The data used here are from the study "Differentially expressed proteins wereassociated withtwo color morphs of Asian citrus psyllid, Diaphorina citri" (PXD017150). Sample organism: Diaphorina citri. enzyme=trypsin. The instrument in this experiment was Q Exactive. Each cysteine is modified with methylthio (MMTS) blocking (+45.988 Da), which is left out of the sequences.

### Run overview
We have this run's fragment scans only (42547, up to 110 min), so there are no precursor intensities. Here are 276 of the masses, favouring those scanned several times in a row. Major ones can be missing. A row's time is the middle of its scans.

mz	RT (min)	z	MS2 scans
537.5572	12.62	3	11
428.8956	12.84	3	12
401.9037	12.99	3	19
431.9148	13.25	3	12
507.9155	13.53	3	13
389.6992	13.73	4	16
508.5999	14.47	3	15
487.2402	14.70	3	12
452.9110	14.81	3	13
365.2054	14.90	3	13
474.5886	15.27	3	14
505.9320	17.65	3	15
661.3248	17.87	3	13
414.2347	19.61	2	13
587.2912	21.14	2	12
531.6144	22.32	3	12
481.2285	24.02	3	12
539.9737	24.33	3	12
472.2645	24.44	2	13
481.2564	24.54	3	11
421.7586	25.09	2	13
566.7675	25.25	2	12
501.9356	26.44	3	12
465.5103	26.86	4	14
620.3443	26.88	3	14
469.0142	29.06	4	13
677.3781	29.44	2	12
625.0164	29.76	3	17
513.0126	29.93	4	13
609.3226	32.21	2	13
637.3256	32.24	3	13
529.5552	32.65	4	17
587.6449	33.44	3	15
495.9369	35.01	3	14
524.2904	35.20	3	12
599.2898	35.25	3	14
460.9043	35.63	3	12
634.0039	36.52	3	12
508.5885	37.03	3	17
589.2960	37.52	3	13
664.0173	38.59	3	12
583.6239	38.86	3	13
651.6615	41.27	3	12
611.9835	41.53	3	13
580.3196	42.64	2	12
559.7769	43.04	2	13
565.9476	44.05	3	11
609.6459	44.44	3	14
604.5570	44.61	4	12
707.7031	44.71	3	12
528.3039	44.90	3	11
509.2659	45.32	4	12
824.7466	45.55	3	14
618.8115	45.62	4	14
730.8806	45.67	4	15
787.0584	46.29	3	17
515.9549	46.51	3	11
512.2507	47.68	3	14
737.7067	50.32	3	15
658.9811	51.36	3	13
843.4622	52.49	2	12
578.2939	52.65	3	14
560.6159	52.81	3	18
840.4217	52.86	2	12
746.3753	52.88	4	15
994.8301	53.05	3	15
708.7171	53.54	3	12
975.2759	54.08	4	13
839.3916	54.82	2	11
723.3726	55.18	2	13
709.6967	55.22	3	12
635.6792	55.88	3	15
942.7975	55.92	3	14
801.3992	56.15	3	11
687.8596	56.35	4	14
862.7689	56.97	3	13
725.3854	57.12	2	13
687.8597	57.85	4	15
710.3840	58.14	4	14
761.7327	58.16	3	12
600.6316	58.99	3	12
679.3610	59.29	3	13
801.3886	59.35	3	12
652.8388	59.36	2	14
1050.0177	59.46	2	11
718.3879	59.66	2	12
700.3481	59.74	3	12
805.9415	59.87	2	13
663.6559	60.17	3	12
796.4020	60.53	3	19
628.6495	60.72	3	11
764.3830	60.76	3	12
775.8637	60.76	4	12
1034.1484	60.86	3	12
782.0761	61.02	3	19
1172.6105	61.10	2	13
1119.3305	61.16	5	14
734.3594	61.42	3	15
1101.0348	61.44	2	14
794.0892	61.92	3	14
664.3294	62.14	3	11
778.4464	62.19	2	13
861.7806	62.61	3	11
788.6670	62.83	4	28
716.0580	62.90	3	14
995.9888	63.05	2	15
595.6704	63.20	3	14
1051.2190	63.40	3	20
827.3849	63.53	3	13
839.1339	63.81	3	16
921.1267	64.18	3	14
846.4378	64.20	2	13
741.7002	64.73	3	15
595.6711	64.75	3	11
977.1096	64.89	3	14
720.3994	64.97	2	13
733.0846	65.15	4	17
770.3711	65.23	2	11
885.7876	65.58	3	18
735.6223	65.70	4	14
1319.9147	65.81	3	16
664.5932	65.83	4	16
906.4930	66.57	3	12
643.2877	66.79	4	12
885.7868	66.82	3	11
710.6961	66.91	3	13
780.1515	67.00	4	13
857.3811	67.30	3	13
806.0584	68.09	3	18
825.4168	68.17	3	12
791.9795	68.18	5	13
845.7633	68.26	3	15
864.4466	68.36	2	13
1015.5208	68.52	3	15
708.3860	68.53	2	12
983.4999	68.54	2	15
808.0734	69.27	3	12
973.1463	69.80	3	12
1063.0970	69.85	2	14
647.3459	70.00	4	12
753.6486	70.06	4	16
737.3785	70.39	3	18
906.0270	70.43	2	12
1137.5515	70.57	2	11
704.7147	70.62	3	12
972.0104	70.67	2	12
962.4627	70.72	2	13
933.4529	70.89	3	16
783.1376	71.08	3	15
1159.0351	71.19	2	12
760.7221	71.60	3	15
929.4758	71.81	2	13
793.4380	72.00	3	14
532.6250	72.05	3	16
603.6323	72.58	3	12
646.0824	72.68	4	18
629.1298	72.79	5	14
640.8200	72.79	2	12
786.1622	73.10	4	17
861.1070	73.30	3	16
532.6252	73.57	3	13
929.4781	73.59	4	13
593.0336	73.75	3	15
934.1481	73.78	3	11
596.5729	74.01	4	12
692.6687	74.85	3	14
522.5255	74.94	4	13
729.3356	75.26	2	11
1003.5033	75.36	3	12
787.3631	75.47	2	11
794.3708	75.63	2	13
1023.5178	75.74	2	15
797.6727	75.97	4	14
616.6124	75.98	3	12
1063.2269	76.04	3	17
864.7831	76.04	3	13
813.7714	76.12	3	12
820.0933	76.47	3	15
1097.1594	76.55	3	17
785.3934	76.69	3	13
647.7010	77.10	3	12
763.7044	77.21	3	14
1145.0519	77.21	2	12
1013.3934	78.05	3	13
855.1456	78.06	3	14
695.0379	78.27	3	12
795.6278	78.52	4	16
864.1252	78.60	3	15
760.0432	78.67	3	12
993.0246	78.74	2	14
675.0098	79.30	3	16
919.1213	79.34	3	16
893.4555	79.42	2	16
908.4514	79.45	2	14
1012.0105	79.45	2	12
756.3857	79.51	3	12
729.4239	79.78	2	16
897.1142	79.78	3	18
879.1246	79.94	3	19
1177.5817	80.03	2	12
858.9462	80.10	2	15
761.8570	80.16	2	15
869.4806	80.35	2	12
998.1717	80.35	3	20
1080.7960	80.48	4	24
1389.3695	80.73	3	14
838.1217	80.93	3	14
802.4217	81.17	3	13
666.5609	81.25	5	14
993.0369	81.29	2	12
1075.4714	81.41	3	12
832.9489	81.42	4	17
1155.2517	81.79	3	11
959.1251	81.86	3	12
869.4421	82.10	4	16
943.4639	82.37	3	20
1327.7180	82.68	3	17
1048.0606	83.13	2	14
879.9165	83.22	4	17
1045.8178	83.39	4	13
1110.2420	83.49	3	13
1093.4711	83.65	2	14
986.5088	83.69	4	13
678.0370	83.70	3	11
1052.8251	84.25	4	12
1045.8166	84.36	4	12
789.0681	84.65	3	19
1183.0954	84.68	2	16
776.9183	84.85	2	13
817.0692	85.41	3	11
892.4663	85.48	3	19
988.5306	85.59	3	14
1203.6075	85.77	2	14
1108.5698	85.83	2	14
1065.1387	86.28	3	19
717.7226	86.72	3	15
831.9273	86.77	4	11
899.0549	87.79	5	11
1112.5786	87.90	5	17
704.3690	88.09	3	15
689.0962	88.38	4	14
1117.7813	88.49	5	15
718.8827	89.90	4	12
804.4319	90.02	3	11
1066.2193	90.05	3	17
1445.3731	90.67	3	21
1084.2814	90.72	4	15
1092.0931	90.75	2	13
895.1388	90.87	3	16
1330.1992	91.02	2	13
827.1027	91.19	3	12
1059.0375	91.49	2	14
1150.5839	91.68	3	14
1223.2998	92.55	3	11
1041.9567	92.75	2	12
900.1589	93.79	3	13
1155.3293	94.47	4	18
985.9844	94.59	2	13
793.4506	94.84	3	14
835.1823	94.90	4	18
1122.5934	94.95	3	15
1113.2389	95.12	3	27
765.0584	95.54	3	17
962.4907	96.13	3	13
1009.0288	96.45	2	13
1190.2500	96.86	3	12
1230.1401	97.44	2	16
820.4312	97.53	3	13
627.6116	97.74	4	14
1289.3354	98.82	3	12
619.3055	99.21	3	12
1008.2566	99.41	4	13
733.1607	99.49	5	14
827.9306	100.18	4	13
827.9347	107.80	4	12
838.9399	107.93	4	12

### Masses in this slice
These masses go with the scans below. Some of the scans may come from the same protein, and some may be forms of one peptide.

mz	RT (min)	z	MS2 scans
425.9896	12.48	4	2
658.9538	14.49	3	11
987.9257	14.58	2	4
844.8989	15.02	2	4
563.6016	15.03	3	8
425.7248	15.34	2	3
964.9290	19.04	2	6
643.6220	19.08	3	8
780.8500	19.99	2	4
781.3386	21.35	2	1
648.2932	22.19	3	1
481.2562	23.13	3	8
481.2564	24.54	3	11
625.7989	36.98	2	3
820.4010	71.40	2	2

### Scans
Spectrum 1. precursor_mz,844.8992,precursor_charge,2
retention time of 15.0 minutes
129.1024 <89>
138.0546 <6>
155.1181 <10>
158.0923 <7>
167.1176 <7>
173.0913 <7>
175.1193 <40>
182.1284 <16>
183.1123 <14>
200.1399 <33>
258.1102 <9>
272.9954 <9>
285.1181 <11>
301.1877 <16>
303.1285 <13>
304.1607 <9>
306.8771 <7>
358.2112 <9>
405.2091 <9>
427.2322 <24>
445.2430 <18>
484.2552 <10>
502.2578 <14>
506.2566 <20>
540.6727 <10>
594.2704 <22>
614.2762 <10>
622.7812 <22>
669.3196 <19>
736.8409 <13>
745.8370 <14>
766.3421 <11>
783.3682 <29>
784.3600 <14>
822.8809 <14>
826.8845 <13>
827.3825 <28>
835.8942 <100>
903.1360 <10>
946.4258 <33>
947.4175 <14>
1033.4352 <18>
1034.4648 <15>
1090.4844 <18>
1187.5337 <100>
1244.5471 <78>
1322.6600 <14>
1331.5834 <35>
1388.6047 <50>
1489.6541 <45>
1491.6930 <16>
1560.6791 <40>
Leading candidate: KATGSGPGSYNYTTER [0.99]
Explained peaks: {"158.0923": "y1-17", "173.0913": "int AT", "175.1193": "y1", "182.1284": "b2-18", "183.1123": "b2-17", "200.1399": "b2", "301.1877": "b3", "303.1285": "int TGSG", "304.1607": "y2", "358.2112": "b4", "405.2091": "y3", "427.2322": "b5-18", "445.2430": "b5", "484.2552": "b6-18", "502.2578": "b6", "506.2566": "y4", "594.2704": "y10^2+", "614.2762": "y11-17^2+", "622.7812": "y11^2+", "669.3196": "y5", "766.3421": "y6-17", "783.3682": "y6", "835.8942": "prec-18^2+", "946.4258": "y7", "1090.4844": "y9", "1187.5337": "y10", "1244.5471": "y11", "1331.5834": "y12", "1388.6047": "y13", "1489.6541": "y14", "1560.6791": "y15"}

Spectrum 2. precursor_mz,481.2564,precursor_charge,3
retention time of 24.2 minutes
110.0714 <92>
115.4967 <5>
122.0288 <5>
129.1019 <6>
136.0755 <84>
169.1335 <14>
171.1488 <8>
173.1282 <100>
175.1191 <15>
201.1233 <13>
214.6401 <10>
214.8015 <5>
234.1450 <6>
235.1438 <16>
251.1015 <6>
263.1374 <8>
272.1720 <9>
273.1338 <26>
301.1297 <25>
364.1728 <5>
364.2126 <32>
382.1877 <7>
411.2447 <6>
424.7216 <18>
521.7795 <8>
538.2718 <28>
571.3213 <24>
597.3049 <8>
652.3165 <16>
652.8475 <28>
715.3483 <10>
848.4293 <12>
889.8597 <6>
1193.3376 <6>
Leading candidate: HYVVTDIADRPR [0.99]
Explained peaks: {"110.0714": "imm(H)", "136.0755": "imm(Y)", "173.1282": "int VT-28", "175.1191": "y1", "201.1233": "int VT", "214.6401": "y3^2+", "235.1438": "int YV-28", "263.1374": "int YV", "272.1720": "y2", "273.1338": "a2", "301.1297": "b2", "364.2126": "y6^2+", "382.1877": "b3-18", "411.2447": "y3-17", "521.7795": "y9^2+", "571.3213": "y10^2+", "597.3049": "y5-17", "652.8475": "y11^2+", "715.3483": "b6"}

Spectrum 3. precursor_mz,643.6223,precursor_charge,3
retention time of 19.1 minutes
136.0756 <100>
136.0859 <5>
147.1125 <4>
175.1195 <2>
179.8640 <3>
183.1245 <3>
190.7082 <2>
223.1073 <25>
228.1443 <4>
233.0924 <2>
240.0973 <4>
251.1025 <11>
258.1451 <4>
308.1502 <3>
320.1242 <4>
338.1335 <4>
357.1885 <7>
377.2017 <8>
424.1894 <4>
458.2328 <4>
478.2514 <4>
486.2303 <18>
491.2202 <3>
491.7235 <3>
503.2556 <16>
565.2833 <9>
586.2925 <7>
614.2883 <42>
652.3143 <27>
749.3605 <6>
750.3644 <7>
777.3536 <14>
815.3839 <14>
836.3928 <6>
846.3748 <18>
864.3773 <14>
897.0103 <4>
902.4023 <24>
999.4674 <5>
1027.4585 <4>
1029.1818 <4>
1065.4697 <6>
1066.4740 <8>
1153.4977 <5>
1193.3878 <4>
Leading candidate: RAEEQYSYSYSSTTEK [0.99]
Explained peaks: {"136.0756": "imm(Y)", "147.1125": "y1", "223.1073": "int YS-28", "228.1443": "b2", "233.0924": "int YS-18", "251.1025": "int YS", "258.1451": "y2-18", "320.1242": "int SYS-18", "338.1335": "int SYS", "357.1885": "b3", "377.2017": "y3", "458.2328": "a4", "478.2514": "y4", "486.2303": "b4", "565.2833": "y5", "586.2925": "a5", "614.2883": "b5", "652.3143": "y6", "749.3605": "a6", "777.3536": "b6", "815.3839": "y7", "836.3928": "a7", "846.3748": "b7-18", "864.3773": "b7", "902.4023": "y8", "1027.4585": "b8", "1065.4697": "y9", "1066.4740": "y9 iso1"}

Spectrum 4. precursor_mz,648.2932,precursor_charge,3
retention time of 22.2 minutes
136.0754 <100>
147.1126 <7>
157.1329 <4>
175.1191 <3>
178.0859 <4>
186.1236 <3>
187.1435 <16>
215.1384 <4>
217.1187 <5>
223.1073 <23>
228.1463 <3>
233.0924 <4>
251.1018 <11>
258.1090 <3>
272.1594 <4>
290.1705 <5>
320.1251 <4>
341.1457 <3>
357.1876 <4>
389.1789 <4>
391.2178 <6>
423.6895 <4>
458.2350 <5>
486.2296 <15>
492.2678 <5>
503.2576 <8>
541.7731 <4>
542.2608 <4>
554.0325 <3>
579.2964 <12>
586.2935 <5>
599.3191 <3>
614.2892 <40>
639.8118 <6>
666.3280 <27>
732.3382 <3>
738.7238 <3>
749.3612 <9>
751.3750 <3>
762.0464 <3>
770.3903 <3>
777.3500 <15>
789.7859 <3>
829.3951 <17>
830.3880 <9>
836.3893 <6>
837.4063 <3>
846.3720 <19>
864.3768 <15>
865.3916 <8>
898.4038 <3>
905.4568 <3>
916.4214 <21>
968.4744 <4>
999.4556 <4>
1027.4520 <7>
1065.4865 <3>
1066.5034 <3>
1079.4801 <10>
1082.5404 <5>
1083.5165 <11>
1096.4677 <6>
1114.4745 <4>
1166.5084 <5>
Against scan 3, this peptide measures about 14.01 Da heavier. Recurring here: scan 3's b2, b3, b4, b5, b6, b7, b8 and y1. Moved by the same mass: that scan's y3 to 391.2178, y4 to 492.2678, y5 to 579.2964, y6 to 666.3280, y7 to 829.3951.
Leading candidate: RAEEQYSYSYSSTTE[Methyl]K [0.90]
Explained peaks: {"136.0754": "imm(Y)", "147.1126": "y1", "223.1073": "int YS-28", "228.1463": "b2", "233.0924": "int YS-18", "251.1018": "int YS", "258.1090": "int EQ", "272.1594": "y2-18", "290.1705": "y2", "357.1876": "b3", "389.1789": "b6^2+", "391.2178": "y3", "423.6895": "b7-18^2+", "458.2350": "a4", "486.2296": "b4", "492.2678": "y4", "579.2964": "y5", "586.2935": "a5", "614.2892": "b5", "666.3280": "y6", "749.3612": "a6", "777.3500": "b6", "829.3951": "y7", "836.3893": "a7", "846.3720": "b7-18", "864.3768": "b7", "898.4038": "y8-18", "916.4214": "y8", "999.4556": "a8", "1027.4520": "b8", "1079.4801": "y9", "1096.4677": "b9-18", "1114.4745": "b9", "1166.5084": "y10"}

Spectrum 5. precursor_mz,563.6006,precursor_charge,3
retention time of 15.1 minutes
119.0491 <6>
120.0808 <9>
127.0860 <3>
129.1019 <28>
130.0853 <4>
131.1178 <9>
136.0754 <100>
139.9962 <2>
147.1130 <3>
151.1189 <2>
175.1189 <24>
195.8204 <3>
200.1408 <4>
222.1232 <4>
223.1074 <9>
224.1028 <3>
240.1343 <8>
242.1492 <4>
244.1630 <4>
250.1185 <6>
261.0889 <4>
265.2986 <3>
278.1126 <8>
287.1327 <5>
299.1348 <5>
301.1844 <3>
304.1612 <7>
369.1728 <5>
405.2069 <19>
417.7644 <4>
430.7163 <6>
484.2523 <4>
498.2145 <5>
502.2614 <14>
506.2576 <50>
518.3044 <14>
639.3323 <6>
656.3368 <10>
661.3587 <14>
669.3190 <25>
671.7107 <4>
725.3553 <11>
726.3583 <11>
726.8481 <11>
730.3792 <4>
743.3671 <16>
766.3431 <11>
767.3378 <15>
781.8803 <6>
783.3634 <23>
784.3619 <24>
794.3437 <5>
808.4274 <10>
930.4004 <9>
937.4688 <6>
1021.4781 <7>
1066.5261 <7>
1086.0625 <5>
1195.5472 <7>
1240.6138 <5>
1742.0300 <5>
The same neutral mass as scan 1, in a different charge state and at about the same time. Shared peaks include that scan's b3, b6, y1, y2, y3, y4, y5 and y6.
Leading candidate: KATGSGPGSYNYTTER [0.99]
Explained peaks: {"136.0754": "imm(Y)", "175.1189": "y1", "200.1408": "b2", "250.1185": "int YN-28", "278.1126": "int YN", "287.1327": "y2-17", "299.1348": "int GSGP", "301.1844": "b3", "304.1612": "y2", "405.2069": "y3", "484.2523": "b6-18", "502.2614": "b6", "506.2576": "y4", "656.3368": "b8", "669.3190": "y5", "725.3553": "b9-18", "743.3671": "b9", "766.3431": "y6-17", "783.3634": "y6"}

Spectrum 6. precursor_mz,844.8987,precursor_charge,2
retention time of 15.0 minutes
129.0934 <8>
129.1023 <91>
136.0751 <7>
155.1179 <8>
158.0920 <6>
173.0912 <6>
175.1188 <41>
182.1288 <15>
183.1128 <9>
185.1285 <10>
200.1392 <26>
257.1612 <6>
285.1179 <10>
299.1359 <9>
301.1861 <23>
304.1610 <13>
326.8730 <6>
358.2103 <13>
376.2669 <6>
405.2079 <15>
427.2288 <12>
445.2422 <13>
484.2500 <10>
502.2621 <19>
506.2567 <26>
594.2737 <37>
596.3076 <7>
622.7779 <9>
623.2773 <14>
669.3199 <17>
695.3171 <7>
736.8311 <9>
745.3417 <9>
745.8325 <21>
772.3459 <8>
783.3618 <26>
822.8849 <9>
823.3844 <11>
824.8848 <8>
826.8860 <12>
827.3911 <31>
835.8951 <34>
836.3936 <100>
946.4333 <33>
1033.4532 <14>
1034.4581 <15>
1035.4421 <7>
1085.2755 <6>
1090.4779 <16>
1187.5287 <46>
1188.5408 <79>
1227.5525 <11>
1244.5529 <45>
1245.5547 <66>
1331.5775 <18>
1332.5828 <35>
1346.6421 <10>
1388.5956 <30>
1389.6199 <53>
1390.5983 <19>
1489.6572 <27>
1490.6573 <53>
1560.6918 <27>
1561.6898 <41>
The same precursor as scan 1 and at about the same time. Shared peaks include scan 1's y10, y10^2+, y11, y11^2+, y12, y13, y14 and y15.
Leading candidate: KATGSGPGSYNYTTER [0.99]
Explained peaks: {"136.0751": "imm(Y)", "158.0920": "y1-17", "173.0912": "int AT", "175.1188": "y1", "182.1288": "b2-18", "183.1128": "b2-17", "200.1392": "b2", "299.1359": "int GSGP", "301.1861": "b3", "304.1610": "y2", "358.2103": "b4", "405.2079": "y3", "427.2288": "b5-18", "445.2422": "b5", "484.2500": "b6-18", "502.2621": "b6", "506.2567": "y4", "594.2737": "y10^2+", "622.7779": "y11^2+", "669.3199": "y5", "745.3417": "y14^2+", "772.3459": "y15-17^2+", "783.3618": "y6", "835.8951": "prec-18^2+", "836.3936": "prec-17^2+", "946.4333": "y7", "1033.4532": "y8", "1034.4581": "y8 iso1", "1090.4779": "y9", "1187.5287": "y10", "1244.5529": "y11", "1245.5547": "y11 iso1", "1331.5775": "y12", "1388.5956": "y13", "1489.6572": "y14", "1560.6918": "y15", "1561.6898": "y15 iso1"}

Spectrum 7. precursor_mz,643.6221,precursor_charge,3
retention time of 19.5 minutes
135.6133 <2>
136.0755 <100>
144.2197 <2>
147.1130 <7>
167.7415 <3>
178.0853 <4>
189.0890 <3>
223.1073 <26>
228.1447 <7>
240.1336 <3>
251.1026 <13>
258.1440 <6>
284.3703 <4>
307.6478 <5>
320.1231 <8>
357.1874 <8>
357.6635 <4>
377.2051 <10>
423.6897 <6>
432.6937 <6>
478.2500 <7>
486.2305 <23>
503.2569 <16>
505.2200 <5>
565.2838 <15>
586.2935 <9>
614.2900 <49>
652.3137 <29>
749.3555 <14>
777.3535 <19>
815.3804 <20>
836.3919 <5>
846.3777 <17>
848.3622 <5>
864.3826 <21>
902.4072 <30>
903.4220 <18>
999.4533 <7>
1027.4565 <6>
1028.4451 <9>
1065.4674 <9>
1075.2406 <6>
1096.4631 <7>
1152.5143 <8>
Same precursor as scan 3 and at about the same time. Shared peaks include that scan's y1, y3, y4, y5, y6, y7, y8 and y9.
Leading candidate: RAEEQYSYSYSSTTEK [0.99]
Explained peaks: {"136.0755": "imm(Y)", "147.1130": "y1", "223.1073": "int YS-28", "228.1447": "b2", "251.1026": "int YS", "258.1440": "y2-18", "307.6478": "b5^2+", "357.1874": "b3", "377.2051": "y3", "423.6897": "b7-18^2+", "432.6937": "b7^2+", "478.2500": "y4", "486.2305": "b4", "505.2200": "b8-18^2+", "565.2838": "y5", "586.2935": "a5", "614.2900": "b5", "652.3137": "y6", "749.3555": "a6", "777.3535": "b6", "815.3804": "y7", "836.3919": "a7", "846.3777": "b7-18", "864.3826": "b7", "902.4072": "y8", "999.4533": "a8", "1027.4565": "b8", "1065.4674": "y9", "1096.4631": "b9-18", "1152.5143": "y10"}

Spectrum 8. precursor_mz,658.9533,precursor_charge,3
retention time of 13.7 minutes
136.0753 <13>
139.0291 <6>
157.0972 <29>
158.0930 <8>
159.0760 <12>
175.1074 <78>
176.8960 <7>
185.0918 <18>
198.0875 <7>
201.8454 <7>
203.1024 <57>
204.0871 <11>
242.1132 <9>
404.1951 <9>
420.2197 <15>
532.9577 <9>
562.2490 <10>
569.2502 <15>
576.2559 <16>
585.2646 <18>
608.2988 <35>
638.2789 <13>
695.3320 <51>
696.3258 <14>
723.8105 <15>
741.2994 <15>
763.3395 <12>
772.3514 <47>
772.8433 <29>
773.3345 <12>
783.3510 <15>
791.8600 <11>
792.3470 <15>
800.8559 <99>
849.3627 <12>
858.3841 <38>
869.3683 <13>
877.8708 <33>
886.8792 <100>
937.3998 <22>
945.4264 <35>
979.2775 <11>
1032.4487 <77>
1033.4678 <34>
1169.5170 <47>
Leading candidate: TTGDGPGGYHSSYSSTTSGR [0.99]
Explained peaks: {"136.0753": "imm(Y)", "158.0930": "y1-17", "159.0760": "int TG", "175.1074": "a2", "185.0918": "b2-18", "203.1024": "b2", "242.1132": "b3-18", "420.2197": "y4", "576.2559": "y11-18^2+", "585.2646": "y11^2+", "608.2988": "y6", "695.3320": "y7", "723.8105": "y14^2+", "763.3395": "y15-18^2+", "772.3514": "y15^2+", "792.3470": "y16-17^2+", "800.8559": "y16^2+", "849.3627": "y17-18^2+", "858.3841": "y8", "877.8708": "y18-18^2+", "886.8792": "y18^2+", "937.3998": "y19^2+", "945.4264": "y9", "1032.4487": "y10", "1169.5170": "y11"}

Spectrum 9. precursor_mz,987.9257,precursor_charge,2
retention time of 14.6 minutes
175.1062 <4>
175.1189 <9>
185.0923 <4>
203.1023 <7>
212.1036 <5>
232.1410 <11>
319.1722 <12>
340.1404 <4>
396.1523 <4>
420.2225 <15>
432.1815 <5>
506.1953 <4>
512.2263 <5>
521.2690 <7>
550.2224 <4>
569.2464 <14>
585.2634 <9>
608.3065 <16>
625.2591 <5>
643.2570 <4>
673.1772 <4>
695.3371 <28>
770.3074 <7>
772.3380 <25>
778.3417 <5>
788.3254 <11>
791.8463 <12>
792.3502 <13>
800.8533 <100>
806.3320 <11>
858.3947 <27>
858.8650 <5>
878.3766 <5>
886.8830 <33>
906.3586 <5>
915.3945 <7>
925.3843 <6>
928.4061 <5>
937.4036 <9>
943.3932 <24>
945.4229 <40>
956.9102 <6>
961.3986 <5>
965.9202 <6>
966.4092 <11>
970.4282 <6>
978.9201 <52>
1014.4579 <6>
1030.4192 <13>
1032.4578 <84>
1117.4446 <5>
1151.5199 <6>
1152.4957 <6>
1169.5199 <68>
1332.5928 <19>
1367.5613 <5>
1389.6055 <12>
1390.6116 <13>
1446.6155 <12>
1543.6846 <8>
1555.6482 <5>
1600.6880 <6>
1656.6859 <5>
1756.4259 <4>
The same neutral mass as scan 8, in a different charge state. Shared peaks include scan 8's y9, y10, y11, y11^2+, y15^2+, y16^2+, y18^2+ and y19^2+.
Leading candidate: TTGDGPGGYHSSYSSTTSGR [0.99]
Explained peaks: {"175.1062": "a2", "175.1189": "y1", "185.0923": "b2-18", "203.1023": "b2", "212.1036": "int GPG", "232.1410": "y2", "319.1722": "y3", "420.2225": "y4", "512.2263": "int PGGYH", "521.2690": "y5", "550.2224": "b12-18^2+", "585.2634": "y11^2+", "608.3065": "y6", "625.2591": "b8-18", "643.2570": "b8", "695.3371": "y7", "772.3380": "y15^2+", "778.3417": "a9", "788.3254": "b9-18", "791.8463": "y16-18^2+", "792.3502": "y16-17^2+", "800.8533": "y16^2+", "806.3320": "b9", "858.3947": "y8", "878.3766": "y18-17^2+", "886.8830": "y18^2+", "915.3945": "a10", "925.3843": "b10-18", "928.4061": "y9-17", "937.4036": "y19^2+", "943.3932": "b10", "945.4229": "y9", "978.9201": "prec-18^2+", "1014.4579": "y10-18", "1030.4192": "b11", "1032.4578": "y10", "1117.4446": "b12", "1151.5199": "y11-18", "1152.4957": "y11-17", "1169.5199": "y11", "1332.5928": "y12", "1367.5613": "b14", "1389.6055": "y13", "1390.6116": "y13 iso1", "1446.6155": "y14", "1543.6846": "y15", "1555.6482": "b16", "1600.6880": "y16", "1656.6859": "b17"}

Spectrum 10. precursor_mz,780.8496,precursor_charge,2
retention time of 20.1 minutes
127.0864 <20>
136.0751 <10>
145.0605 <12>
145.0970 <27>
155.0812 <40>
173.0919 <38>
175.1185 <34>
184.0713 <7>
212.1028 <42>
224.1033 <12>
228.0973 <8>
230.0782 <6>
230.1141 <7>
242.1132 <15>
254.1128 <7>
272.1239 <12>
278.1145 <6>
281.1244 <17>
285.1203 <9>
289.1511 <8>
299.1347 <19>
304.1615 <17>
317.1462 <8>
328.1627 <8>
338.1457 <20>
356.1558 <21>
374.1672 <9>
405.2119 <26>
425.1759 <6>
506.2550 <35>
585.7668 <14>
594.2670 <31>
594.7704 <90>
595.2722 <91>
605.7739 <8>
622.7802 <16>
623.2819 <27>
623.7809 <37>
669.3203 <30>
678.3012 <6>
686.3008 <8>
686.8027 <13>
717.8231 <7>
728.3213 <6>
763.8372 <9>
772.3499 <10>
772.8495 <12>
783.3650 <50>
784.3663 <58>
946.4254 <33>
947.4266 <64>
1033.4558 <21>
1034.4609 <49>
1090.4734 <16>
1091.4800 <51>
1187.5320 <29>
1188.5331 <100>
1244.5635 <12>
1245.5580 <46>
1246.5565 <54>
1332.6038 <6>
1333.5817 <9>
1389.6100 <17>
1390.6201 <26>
Against scan 5, the neutral mass is about 128.10 Da lighter. The peaks in common include scan 5's y1, y2, y3, y4, y5 and y6. Shifted by that mass: scan 5's b3 to 173.0919 (b2 here), b6 to 374.1672 (b5 here).
Leading candidate: ATGSGPGSYNYTTER [0.99]
Explained peaks: {"136.0751": "imm(Y)", "145.0970": "a2", "155.0812": "b2-18", "173.0919": "b2", "175.1185": "y1", "212.1028": "b3-18", "224.1033": "int SGP-18", "230.1141": "b3", "242.1132": "int SGP", "289.1511": "a4", "299.1347": "b4-18", "304.1615": "y2", "317.1462": "b4", "356.1558": "b5-18", "374.1672": "b5", "405.2119": "y3", "506.2550": "y4", "594.2670": "y10^2+", "622.7802": "y11^2+", "669.3203": "y5", "686.3008": "y13-17^2+", "783.3650": "y6", "946.4254": "y7", "1033.4558": "y8", "1090.4734": "y9", "1187.5320": "y10", "1244.5635": "y11"}

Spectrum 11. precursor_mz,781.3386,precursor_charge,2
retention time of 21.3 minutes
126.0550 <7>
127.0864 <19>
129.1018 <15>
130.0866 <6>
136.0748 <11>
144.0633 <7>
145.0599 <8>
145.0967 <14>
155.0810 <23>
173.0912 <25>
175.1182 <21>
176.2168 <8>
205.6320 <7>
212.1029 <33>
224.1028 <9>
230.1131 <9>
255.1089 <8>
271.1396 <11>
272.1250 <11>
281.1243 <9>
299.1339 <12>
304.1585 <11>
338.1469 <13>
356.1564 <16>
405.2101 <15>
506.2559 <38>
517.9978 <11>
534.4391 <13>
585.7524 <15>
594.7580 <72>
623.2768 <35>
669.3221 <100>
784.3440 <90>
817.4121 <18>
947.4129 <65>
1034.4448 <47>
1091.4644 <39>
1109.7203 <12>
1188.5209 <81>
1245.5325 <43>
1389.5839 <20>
Relative to scan 10, this peptide measures about 0.98 Da heavier. Recurring here: scan 10's b2, b3, y1, y2, y3, y4 and y5. Shifted by that mass: that scan's y6 to 784.3440, y7 to 947.4129, y8 to 1034.4448, y9 to 1091.4644, y10 to 1188.5209.
Leading candidate: ATGSGPGSYN[Deamidated]YTTER [0.90]
Explained peaks: {"136.0748": "imm(Y)", "145.0599": "int GS", "145.0967": "a2", "155.0810": "b2-18", "173.0912": "b2", "175.1182": "y1", "212.1029": "b3-18", "230.1131": "b3", "299.1339": "b4-18", "304.1585": "y2", "356.1564": "b5-18", "405.2101": "y3", "506.2559": "y4", "585.7524": "y10-18^2+", "594.7580": "y10^2+", "623.2768": "y11^2+", "669.3221": "y5", "784.3440": "y6", "947.4129": "y7", "1034.4448": "y8", "1091.4644": "y9", "1188.5209": "y10", "1245.5325": "y11", "1389.5839": "y13"}

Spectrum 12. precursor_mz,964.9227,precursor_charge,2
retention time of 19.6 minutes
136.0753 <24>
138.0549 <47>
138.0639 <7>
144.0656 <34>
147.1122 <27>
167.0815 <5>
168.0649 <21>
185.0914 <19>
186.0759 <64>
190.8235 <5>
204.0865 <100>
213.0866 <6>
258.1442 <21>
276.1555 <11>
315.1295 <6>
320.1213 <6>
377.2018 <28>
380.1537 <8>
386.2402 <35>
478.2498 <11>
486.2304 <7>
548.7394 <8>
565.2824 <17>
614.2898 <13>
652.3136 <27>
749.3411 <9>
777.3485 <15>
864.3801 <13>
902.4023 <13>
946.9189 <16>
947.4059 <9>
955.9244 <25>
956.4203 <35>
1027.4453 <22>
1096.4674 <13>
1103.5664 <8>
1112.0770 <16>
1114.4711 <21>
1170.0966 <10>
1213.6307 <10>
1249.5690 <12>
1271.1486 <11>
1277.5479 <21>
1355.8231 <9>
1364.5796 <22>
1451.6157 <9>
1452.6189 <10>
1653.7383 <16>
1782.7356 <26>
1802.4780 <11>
Same neutral mass as scan 7, at another charge and at about the same time. Shared peaks include scan 7's b7, b8, y1, y3, y4, y5, y6 and y8.
Leading candidate: RAEEQYSYSYSSTTEK [0.90]
Explained peaks: {"136.0753": "imm(Y)", "147.1122": "y1", "258.1442": "y2-18", "276.1555": "y2", "377.2018": "y3", "478.2498": "y4", "486.2304": "b4", "548.7394": "b9-18^2+", "565.2824": "y5", "614.2898": "b5", "652.3136": "y6", "777.3485": "b6", "864.3801": "b7", "902.4023": "y8", "955.9244": "prec-18^2+", "956.4203": "prec-17^2+", "1027.4453": "b8", "1096.4674": "b9-18", "1114.4711": "b9", "1277.5479": "b10", "1364.5796": "b11", "1451.6157": "b12", "1452.6189": "b12 iso1", "1782.7356": "b15"}

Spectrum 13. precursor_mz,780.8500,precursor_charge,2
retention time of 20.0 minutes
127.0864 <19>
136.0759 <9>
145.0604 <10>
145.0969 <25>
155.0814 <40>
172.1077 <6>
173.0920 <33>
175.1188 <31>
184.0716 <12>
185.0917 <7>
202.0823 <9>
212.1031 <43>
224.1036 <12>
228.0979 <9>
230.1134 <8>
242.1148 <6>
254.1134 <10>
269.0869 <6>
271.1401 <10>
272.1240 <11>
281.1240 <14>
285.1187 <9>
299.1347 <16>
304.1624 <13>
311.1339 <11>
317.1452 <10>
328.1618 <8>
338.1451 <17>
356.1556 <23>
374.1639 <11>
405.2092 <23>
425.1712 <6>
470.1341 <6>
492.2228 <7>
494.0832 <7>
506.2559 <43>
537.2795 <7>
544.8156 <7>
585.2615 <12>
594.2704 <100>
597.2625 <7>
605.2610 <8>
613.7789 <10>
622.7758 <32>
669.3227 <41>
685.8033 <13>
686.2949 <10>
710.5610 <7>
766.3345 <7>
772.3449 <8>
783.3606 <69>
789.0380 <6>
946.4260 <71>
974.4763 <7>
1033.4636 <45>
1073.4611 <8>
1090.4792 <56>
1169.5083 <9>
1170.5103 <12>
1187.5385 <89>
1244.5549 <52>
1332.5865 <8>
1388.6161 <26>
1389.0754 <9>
Same precursor as scan 10 and at about the same time. Shared peaks include scan 10's y6, y7, y8, y9, y10, y10^2+, y11 and y11^2+.
Leading candidate: ATGSGPGSYNYTTER [0.99]
Explained peaks: {"136.0759": "imm(Y)", "145.0604": "int GS", "145.0969": "a2", "155.0814": "b2-18", "173.0920": "b2", "175.1188": "y1", "184.0716": "int GSG-18", "202.0823": "int GSG", "212.1031": "b3-18", "224.1036": "int SGP-18", "230.1134": "b3", "242.1148": "int SGP", "299.1347": "b4-18", "304.1624": "y2", "317.1452": "b4", "356.1556": "b5-18", "374.1639": "b5", "405.2092": "y3", "506.2559": "y4", "585.2615": "y10-18^2+", "594.2704": "y10^2+", "597.2625": "b8-18", "613.7789": "y11-18^2+", "622.7758": "y11^2+", "669.3227": "y5", "685.8033": "y13-18^2+", "686.2949": "y13-17^2+", "766.3345": "y6-17", "783.3606": "y6", "946.4260": "y7", "1033.4636": "y8", "1073.4611": "y9-17", "1090.4792": "y9", "1170.5103": "y10-17", "1187.5385": "y10", "1244.5549": "y11", "1388.6161": "y13"}

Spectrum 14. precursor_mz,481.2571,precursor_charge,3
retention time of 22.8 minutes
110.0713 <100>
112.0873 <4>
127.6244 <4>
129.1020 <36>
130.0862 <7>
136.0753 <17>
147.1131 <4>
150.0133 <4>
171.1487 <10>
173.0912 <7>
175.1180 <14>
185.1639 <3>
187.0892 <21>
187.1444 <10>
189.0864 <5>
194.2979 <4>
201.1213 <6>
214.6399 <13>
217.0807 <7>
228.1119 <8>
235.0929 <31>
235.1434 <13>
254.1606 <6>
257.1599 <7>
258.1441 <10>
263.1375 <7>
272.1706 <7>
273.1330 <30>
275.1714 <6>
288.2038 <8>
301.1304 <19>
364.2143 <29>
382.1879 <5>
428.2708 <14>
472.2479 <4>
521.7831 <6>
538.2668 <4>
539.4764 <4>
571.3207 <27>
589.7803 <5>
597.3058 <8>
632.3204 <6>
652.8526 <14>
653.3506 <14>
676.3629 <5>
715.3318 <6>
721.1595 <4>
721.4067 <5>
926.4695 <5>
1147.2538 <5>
Same precursor as scan 2. The peaks in common include scan 2's b6, y1, y2, y3^2+, y6^2+, y9^2+, y10^2+ and y11^2+.
Leading candidate: HYVVTDIADRPR [0.99]
Explained peaks: {"110.0713": "imm(H)", "112.0873": "imm(R-17)", "136.0753": "imm(Y)", "175.1180": "y1", "189.0864": "int TD-28", "201.1213": "int VT", "214.6399": "y3^2+", "217.0807": "int TD", "235.1434": "int YV-28", "254.1606": "y2-18", "263.1375": "int YV", "272.1706": "y2", "273.1330": "a2", "301.1304": "b2", "364.2143": "y6^2+", "382.1879": "b3-18", "428.2708": "y3", "472.2479": "y8^2+", "521.7831": "y9^2+", "571.3207": "y10^2+", "597.3058": "y5-17", "652.8526": "y11^2+", "653.3506": "y11^2+ iso1", "715.3318": "b6", "926.4695": "y8-17"}

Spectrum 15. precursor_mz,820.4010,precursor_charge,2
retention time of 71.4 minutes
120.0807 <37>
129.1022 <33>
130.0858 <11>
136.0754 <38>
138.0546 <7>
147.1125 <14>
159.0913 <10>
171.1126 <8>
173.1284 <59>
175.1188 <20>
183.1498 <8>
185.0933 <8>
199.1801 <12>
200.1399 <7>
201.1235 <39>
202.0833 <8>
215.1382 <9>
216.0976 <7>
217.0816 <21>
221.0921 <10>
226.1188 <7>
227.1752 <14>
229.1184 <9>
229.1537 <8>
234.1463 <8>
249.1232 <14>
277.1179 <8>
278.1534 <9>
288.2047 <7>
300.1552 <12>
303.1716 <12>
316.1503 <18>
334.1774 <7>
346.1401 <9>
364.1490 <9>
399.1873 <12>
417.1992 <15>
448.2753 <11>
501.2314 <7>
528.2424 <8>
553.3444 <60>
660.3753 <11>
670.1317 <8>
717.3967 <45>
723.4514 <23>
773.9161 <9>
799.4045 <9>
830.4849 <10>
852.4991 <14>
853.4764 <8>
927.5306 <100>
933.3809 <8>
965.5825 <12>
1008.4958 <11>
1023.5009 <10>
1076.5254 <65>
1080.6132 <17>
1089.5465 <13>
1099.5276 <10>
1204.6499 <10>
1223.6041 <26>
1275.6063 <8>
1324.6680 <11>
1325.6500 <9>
Leading candidate: SLDTFCPLGPSVVMK [0.99]
Explained peaks: {"120.0807": "imm(F)", "129.1022": "y1-18", "130.0858": "y1-17", "147.1125": "y1", "171.1126": "int LG", "173.1284": "a2", "185.0933": "int PS", "201.1235": "b2", "217.0816": "int DT", "229.1184": "int LD", "249.1232": "int TF", "278.1534": "y2", "316.1503": "b3", "346.1401": "int DTF-18", "364.1490": "int DTF", "399.1873": "b4-18", "417.1992": "b4", "660.3753": "y6", "717.3967": "y7", "830.4849": "y8", "927.5306": "y9", "1076.5254": "y10", "1223.6041": "y11", "1324.6680": "y12"}

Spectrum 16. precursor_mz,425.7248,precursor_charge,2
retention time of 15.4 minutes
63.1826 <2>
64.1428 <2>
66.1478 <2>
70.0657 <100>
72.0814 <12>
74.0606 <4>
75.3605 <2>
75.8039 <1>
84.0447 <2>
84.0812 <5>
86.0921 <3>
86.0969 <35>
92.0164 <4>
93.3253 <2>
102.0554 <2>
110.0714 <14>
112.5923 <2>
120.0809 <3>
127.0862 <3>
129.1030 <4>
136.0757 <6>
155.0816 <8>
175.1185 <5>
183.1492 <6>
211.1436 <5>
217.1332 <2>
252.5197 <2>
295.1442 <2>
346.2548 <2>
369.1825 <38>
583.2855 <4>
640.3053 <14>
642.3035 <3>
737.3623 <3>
Leading candidate: LPGGTSYR [0.98]
Explained peaks: {"70.0657": "imm(P)", "74.0606": "imm(T)", "86.0969": "imm(L/I)", "127.0862": "int PG-28", "136.0757": "imm(Y)", "155.0816": "int PG", "175.1185": "y1", "183.1492": "a2", "211.1436": "b2", "369.1825": "y7^2+", "583.2855": "y5", "640.3053": "y6", "737.3623": "y7"}

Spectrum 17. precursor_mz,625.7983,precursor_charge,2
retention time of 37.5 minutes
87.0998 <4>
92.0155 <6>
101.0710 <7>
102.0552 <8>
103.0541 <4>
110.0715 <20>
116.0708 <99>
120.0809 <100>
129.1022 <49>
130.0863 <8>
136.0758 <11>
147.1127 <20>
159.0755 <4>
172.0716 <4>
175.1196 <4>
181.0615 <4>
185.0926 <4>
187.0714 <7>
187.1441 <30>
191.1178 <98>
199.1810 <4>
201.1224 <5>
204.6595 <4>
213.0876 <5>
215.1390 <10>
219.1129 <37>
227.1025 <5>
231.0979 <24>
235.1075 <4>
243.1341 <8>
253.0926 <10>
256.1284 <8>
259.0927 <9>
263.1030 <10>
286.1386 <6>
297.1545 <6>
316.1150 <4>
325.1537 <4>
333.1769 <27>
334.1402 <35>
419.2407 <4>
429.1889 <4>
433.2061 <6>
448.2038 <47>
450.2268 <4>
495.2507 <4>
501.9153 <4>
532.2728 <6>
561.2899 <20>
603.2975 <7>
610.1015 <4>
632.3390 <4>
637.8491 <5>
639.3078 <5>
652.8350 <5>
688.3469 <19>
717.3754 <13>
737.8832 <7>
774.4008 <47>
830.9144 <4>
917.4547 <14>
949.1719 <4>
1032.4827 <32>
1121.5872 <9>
Leading candidate: no peptide assigned

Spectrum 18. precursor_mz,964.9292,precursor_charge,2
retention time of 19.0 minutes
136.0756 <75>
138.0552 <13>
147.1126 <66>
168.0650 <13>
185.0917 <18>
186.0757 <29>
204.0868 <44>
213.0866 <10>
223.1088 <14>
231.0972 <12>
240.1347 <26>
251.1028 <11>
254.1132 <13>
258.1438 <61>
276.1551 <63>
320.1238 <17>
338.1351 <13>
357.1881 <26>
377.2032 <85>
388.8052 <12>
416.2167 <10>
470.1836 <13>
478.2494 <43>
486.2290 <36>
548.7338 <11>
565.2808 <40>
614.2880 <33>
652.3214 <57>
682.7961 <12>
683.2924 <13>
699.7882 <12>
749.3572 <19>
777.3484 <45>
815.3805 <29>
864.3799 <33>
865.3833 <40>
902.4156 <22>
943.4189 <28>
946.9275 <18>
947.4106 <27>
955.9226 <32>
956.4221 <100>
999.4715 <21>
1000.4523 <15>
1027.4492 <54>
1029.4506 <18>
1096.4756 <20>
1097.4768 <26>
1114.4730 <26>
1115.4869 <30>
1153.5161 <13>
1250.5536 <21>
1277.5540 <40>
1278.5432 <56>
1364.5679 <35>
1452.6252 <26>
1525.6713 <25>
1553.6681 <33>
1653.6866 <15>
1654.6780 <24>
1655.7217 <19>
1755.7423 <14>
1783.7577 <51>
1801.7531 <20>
Same neutral mass as scan 7, in a different charge state. Recurring here: that scan's b8, y1, y3, y4, y5, y6, y7 and y8.
Leading candidate: RAEEQYSYSYSSTTEK [0.99]
Explained peaks: {"136.0756": "imm(Y)", "147.1126": "y1", "213.0866": "int TE-18", "223.1088": "int YS-28", "231.0972": "int TE", "251.1028": "int YS", "258.1438": "y2-18", "276.1551": "y2", "320.1238": "int SYS-18", "338.1351": "int SYS", "357.1881": "b3", "377.2032": "y3", "478.2494": "y4", "486.2290": "b4", "548.7338": "b9-18^2+", "565.2808": "y5", "614.2880": "b5", "652.3214": "y6", "682.7961": "b11^2+", "683.2924": "b11^2+ iso1", "749.3572": "a6", "777.3484": "b6", "815.3805": "y7", "864.3799": "b7", "902.4156": "y8", "955.9226": "prec-18^2+", "956.4221": "prec-17^2+", "1027.4492": "b8", "1096.4756": "b9-18", "1097.4768": "b9-18 iso1", "1114.4730": "b9", "1277.5540": "b10", "1364.5679": "b11", "1653.6866": "b14", "1654.6780": "b14 iso1", "1755.7423": "y15-17"}

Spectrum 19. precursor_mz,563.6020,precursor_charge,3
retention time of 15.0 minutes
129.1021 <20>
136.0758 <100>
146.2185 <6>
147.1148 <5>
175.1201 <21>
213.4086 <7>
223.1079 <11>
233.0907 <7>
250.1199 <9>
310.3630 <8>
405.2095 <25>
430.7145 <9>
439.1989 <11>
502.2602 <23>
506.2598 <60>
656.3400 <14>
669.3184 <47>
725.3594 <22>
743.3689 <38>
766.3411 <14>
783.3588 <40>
Same neutral mass as scan 1, at another charge and at about the same time. The peaks in common include that scan's b6, y1, y3, y4, y5 and y6.
Leading candidate: KATGSGPGSYNYTTER [0.99]
Explained peaks: {"136.0758": "imm(Y)", "175.1201": "y1", "405.2095": "y3", "502.2602": "b6", "506.2598": "y4", "656.3400": "b8", "669.3184": "y5", "725.3594": "b9-18", "743.3689": "b9", "766.3411": "y6-17", "783.3588": "y6"}

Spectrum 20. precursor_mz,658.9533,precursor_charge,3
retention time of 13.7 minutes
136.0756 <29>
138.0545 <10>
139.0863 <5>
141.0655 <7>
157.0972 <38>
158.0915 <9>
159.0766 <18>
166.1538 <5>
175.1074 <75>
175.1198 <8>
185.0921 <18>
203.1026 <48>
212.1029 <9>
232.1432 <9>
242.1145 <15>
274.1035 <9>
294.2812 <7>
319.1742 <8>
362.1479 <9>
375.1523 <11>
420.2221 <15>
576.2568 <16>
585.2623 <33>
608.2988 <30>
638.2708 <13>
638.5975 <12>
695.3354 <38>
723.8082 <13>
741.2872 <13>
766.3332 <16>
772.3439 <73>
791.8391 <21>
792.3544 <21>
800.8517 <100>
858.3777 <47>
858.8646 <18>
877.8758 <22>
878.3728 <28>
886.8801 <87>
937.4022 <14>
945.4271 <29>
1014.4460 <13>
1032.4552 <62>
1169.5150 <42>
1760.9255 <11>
The same precursor as scan 8 and at about the same time. Shared peaks include scan 8's y10, y11, y11^2+, y14^2+, y15^2+, y16^2+, y18^2+ and y19^2+.
Leading candidate: TTGDGPGGYHSSYSSTTSGR [0.99]
Explained peaks: {"136.0756": "imm(Y)", "141.0655": "int TG-18", "158.0915": "y1-17", "159.0766": "int TG", "175.1074": "a2", "175.1198": "y1", "185.0921": "b2-18", "203.1026": "b2", "212.1029": "int GPG", "232.1432": "y2", "242.1145": "b3-18", "274.1035": "int TGD", "319.1742": "y3", "375.1523": "b4", "420.2221": "y4", "576.2568": "y11-18^2+", "585.2623": "y11^2+", "608.2988": "y6", "695.3354": "y7", "723.8082": "y14^2+", "772.3439": "y15^2+", "791.8391": "y16-18^2+", "792.3544": "y16-17^2+", "800.8517": "y16^2+", "858.3777": "y17^2+", "877.8758": "y18-18^2+", "878.3728": "y18-17^2+", "886.8801": "y18^2+", "937.4022": "y19^2+", "945.4271": "y9", "1014.4460": "y10-18", "1032.4552": "y10", "1169.5150": "y11"}

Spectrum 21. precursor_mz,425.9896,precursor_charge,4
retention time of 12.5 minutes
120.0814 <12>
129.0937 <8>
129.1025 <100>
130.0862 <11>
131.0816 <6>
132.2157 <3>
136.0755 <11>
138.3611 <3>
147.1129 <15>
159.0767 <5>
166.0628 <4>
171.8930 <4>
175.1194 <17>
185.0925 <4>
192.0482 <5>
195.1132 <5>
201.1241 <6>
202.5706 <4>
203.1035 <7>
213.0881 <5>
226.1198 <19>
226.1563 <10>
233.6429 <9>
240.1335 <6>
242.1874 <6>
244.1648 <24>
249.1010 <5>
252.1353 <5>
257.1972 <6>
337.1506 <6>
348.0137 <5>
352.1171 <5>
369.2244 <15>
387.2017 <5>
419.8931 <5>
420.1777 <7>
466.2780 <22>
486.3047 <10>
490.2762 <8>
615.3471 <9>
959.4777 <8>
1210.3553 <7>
Leading candidate: IKKPQFEGSAENKPK [0.90]
Explained peaks: {"120.0814": "imm(F)", "129.1025": "y1-18", "130.0862": "y1-17", "147.1129": "y1", "226.1563": "y2-18", "242.1874": "b2", "244.1648": "y2", "486.3047": "y4", "615.3471": "y5", "959.4777": "y9"}

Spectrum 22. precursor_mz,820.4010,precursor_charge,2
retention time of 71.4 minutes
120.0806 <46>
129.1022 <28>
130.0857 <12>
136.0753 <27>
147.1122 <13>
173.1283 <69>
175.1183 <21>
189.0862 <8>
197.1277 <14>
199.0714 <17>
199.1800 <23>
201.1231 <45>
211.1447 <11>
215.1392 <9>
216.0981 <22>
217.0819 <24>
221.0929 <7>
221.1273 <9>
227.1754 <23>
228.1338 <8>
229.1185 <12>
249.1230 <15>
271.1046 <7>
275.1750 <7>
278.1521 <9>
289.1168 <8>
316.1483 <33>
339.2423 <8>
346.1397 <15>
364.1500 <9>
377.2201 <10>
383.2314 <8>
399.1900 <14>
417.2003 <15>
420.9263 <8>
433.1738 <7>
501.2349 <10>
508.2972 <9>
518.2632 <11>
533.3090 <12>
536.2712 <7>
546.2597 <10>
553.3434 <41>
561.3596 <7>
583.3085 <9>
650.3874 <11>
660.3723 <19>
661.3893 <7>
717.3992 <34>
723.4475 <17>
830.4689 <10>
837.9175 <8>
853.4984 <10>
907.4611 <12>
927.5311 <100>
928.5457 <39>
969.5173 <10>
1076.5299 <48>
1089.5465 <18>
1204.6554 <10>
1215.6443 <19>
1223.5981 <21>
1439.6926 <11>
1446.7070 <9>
The same precursor as scan 15 and at about the same time. The peaks in common include that scan's y1, y2, y6, y7, y8, y9, y10 and y11.
Leading candidate: SLDTFCPLGPSVVMK [0.99]
Explained peaks: {"120.0806": "imm(F)", "129.1022": "y1-18", "130.0857": "y1-17", "147.1122": "y1", "173.1283": "a2", "189.0862": "int DT-28", "199.0714": "int DT-18", "201.1231": "b2", "211.1447": "int PL", "217.0819": "int DT", "221.1273": "int TF-28", "229.1185": "int LD", "249.1230": "int TF", "278.1521": "y2", "316.1483": "b3", "346.1397": "int DTF-18", "364.1500": "int DTF", "377.2201": "y3", "399.1900": "b4-18", "417.2003": "b4", "546.2597": "b5-18", "660.3723": "y6", "717.3992": "y7", "830.4689": "y8", "927.5311": "y9", "1076.5299": "y10", "1223.5981": "y11"}

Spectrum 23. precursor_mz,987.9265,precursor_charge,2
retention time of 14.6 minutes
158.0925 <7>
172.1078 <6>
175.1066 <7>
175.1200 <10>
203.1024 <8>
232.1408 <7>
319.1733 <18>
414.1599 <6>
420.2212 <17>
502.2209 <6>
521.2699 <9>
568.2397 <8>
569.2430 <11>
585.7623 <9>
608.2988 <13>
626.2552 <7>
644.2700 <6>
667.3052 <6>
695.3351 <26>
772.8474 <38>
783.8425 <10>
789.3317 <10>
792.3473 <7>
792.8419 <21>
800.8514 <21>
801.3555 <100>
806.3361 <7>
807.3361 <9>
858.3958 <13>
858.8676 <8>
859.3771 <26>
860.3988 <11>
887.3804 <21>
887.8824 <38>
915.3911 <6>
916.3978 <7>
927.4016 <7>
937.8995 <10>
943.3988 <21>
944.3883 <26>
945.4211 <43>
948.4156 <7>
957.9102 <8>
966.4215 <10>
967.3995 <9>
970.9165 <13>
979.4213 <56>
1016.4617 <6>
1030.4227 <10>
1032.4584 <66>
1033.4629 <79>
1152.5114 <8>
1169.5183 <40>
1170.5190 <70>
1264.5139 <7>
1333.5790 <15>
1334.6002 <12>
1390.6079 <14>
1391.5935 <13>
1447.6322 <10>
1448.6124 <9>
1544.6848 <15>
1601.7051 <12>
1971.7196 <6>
The same neutral mass as scan 8, at another charge. The peaks in common include scan 8's y4, y6, y7, y8, y9, y10, y11 and y16^2+.
Leading candidate: TTGDGPGGYHSSYSSTTSGR [0.99]
Explained peaks: {"158.0925": "y1-17", "175.1066": "a2", "175.1200": "y1", "203.1024": "b2", "232.1408": "y2", "319.1733": "y3", "414.1599": "b5-18", "420.2212": "y4", "521.2699": "y5", "568.2397": "b7-18", "608.2988": "y6", "695.3351": "y7", "792.3473": "y16-17^2+", "800.8514": "y16^2+", "806.3361": "b9", "858.3958": "y8", "915.3911": "a10", "943.3988": "b10", "945.4211": "y9", "979.4213": "prec-17^2+", "1030.4227": "b11", "1032.4584": "y10", "1033.4629": "y10 iso1", "1152.5114": "y11-17", "1169.5183": "y11"}

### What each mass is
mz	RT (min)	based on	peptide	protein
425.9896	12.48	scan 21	IKKPQFEGSAENKPK	-
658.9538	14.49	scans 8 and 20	TTGDGPGGYHSSYSSTTSGR	Protein anoxia up-regulated (A0A1S3D8S7)
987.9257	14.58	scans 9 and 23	TTGDGPGGYHSSYSSTTSGR	Protein anoxia up-regulated (A0A1S3D8S7)
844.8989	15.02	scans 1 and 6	KATGSGPGSYNYTTER	Protein anoxia up-regulated (A0A1S3D8S7)
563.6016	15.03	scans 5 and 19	KATGSGPGSYNYTTER	Protein anoxia up-regulated (A0A1S3D8S7)
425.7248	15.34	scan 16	LPGGTSYR	Protein anoxia up-regulated (A0A1S3D8S7)
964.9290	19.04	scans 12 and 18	RAEEQYSYSYSSTTEK	Protein anoxia up-regulated (A0A1S3D8S7)
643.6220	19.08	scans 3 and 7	RAEEQYSYSYSSTTEK	Protein anoxia up-regulated (A0A1S3D8S7)
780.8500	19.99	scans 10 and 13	ATGSGPGSYNYTTER	Protein anoxia up-regulated (A0A1S3D8S7)
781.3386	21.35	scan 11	ATGSGPGSYN[Deamidated]YTTER	Protein anoxia up-regulated (A0A1S3D8S7)
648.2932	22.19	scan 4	RAEEQYSYSYSSTTE[Methyl]K	Protein anoxia up-regulated (A0A1S3D8S7)
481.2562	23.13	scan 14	HYVVTDIADRPR	Protein anoxia up-regulated (A0A1S3D8S7)
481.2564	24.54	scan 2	HYVVTDIADRPR	Protein anoxia up-regulated (A0A1S3D8S7)
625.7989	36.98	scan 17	not assigned	-
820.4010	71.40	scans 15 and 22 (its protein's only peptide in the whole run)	SLDTFCPLGPSVVMK	Fumarylacetoacetate hydrolase domain-containing protein 2 isoform X1 (A0A3Q0J781) (rests on one peptide)

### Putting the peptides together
- Scans 1, 2, 3, 4, 5, 6, 7, 8, 9, 10, 11, 12, 13, 14, 16, 18, 19, 20 and 23: 6 peptides of Protein anoxia up-regulated (LOC103513598, A0A1S3D8S7). These scans cover residues 11-38, 62-77 and 81-108 of its 114 residues.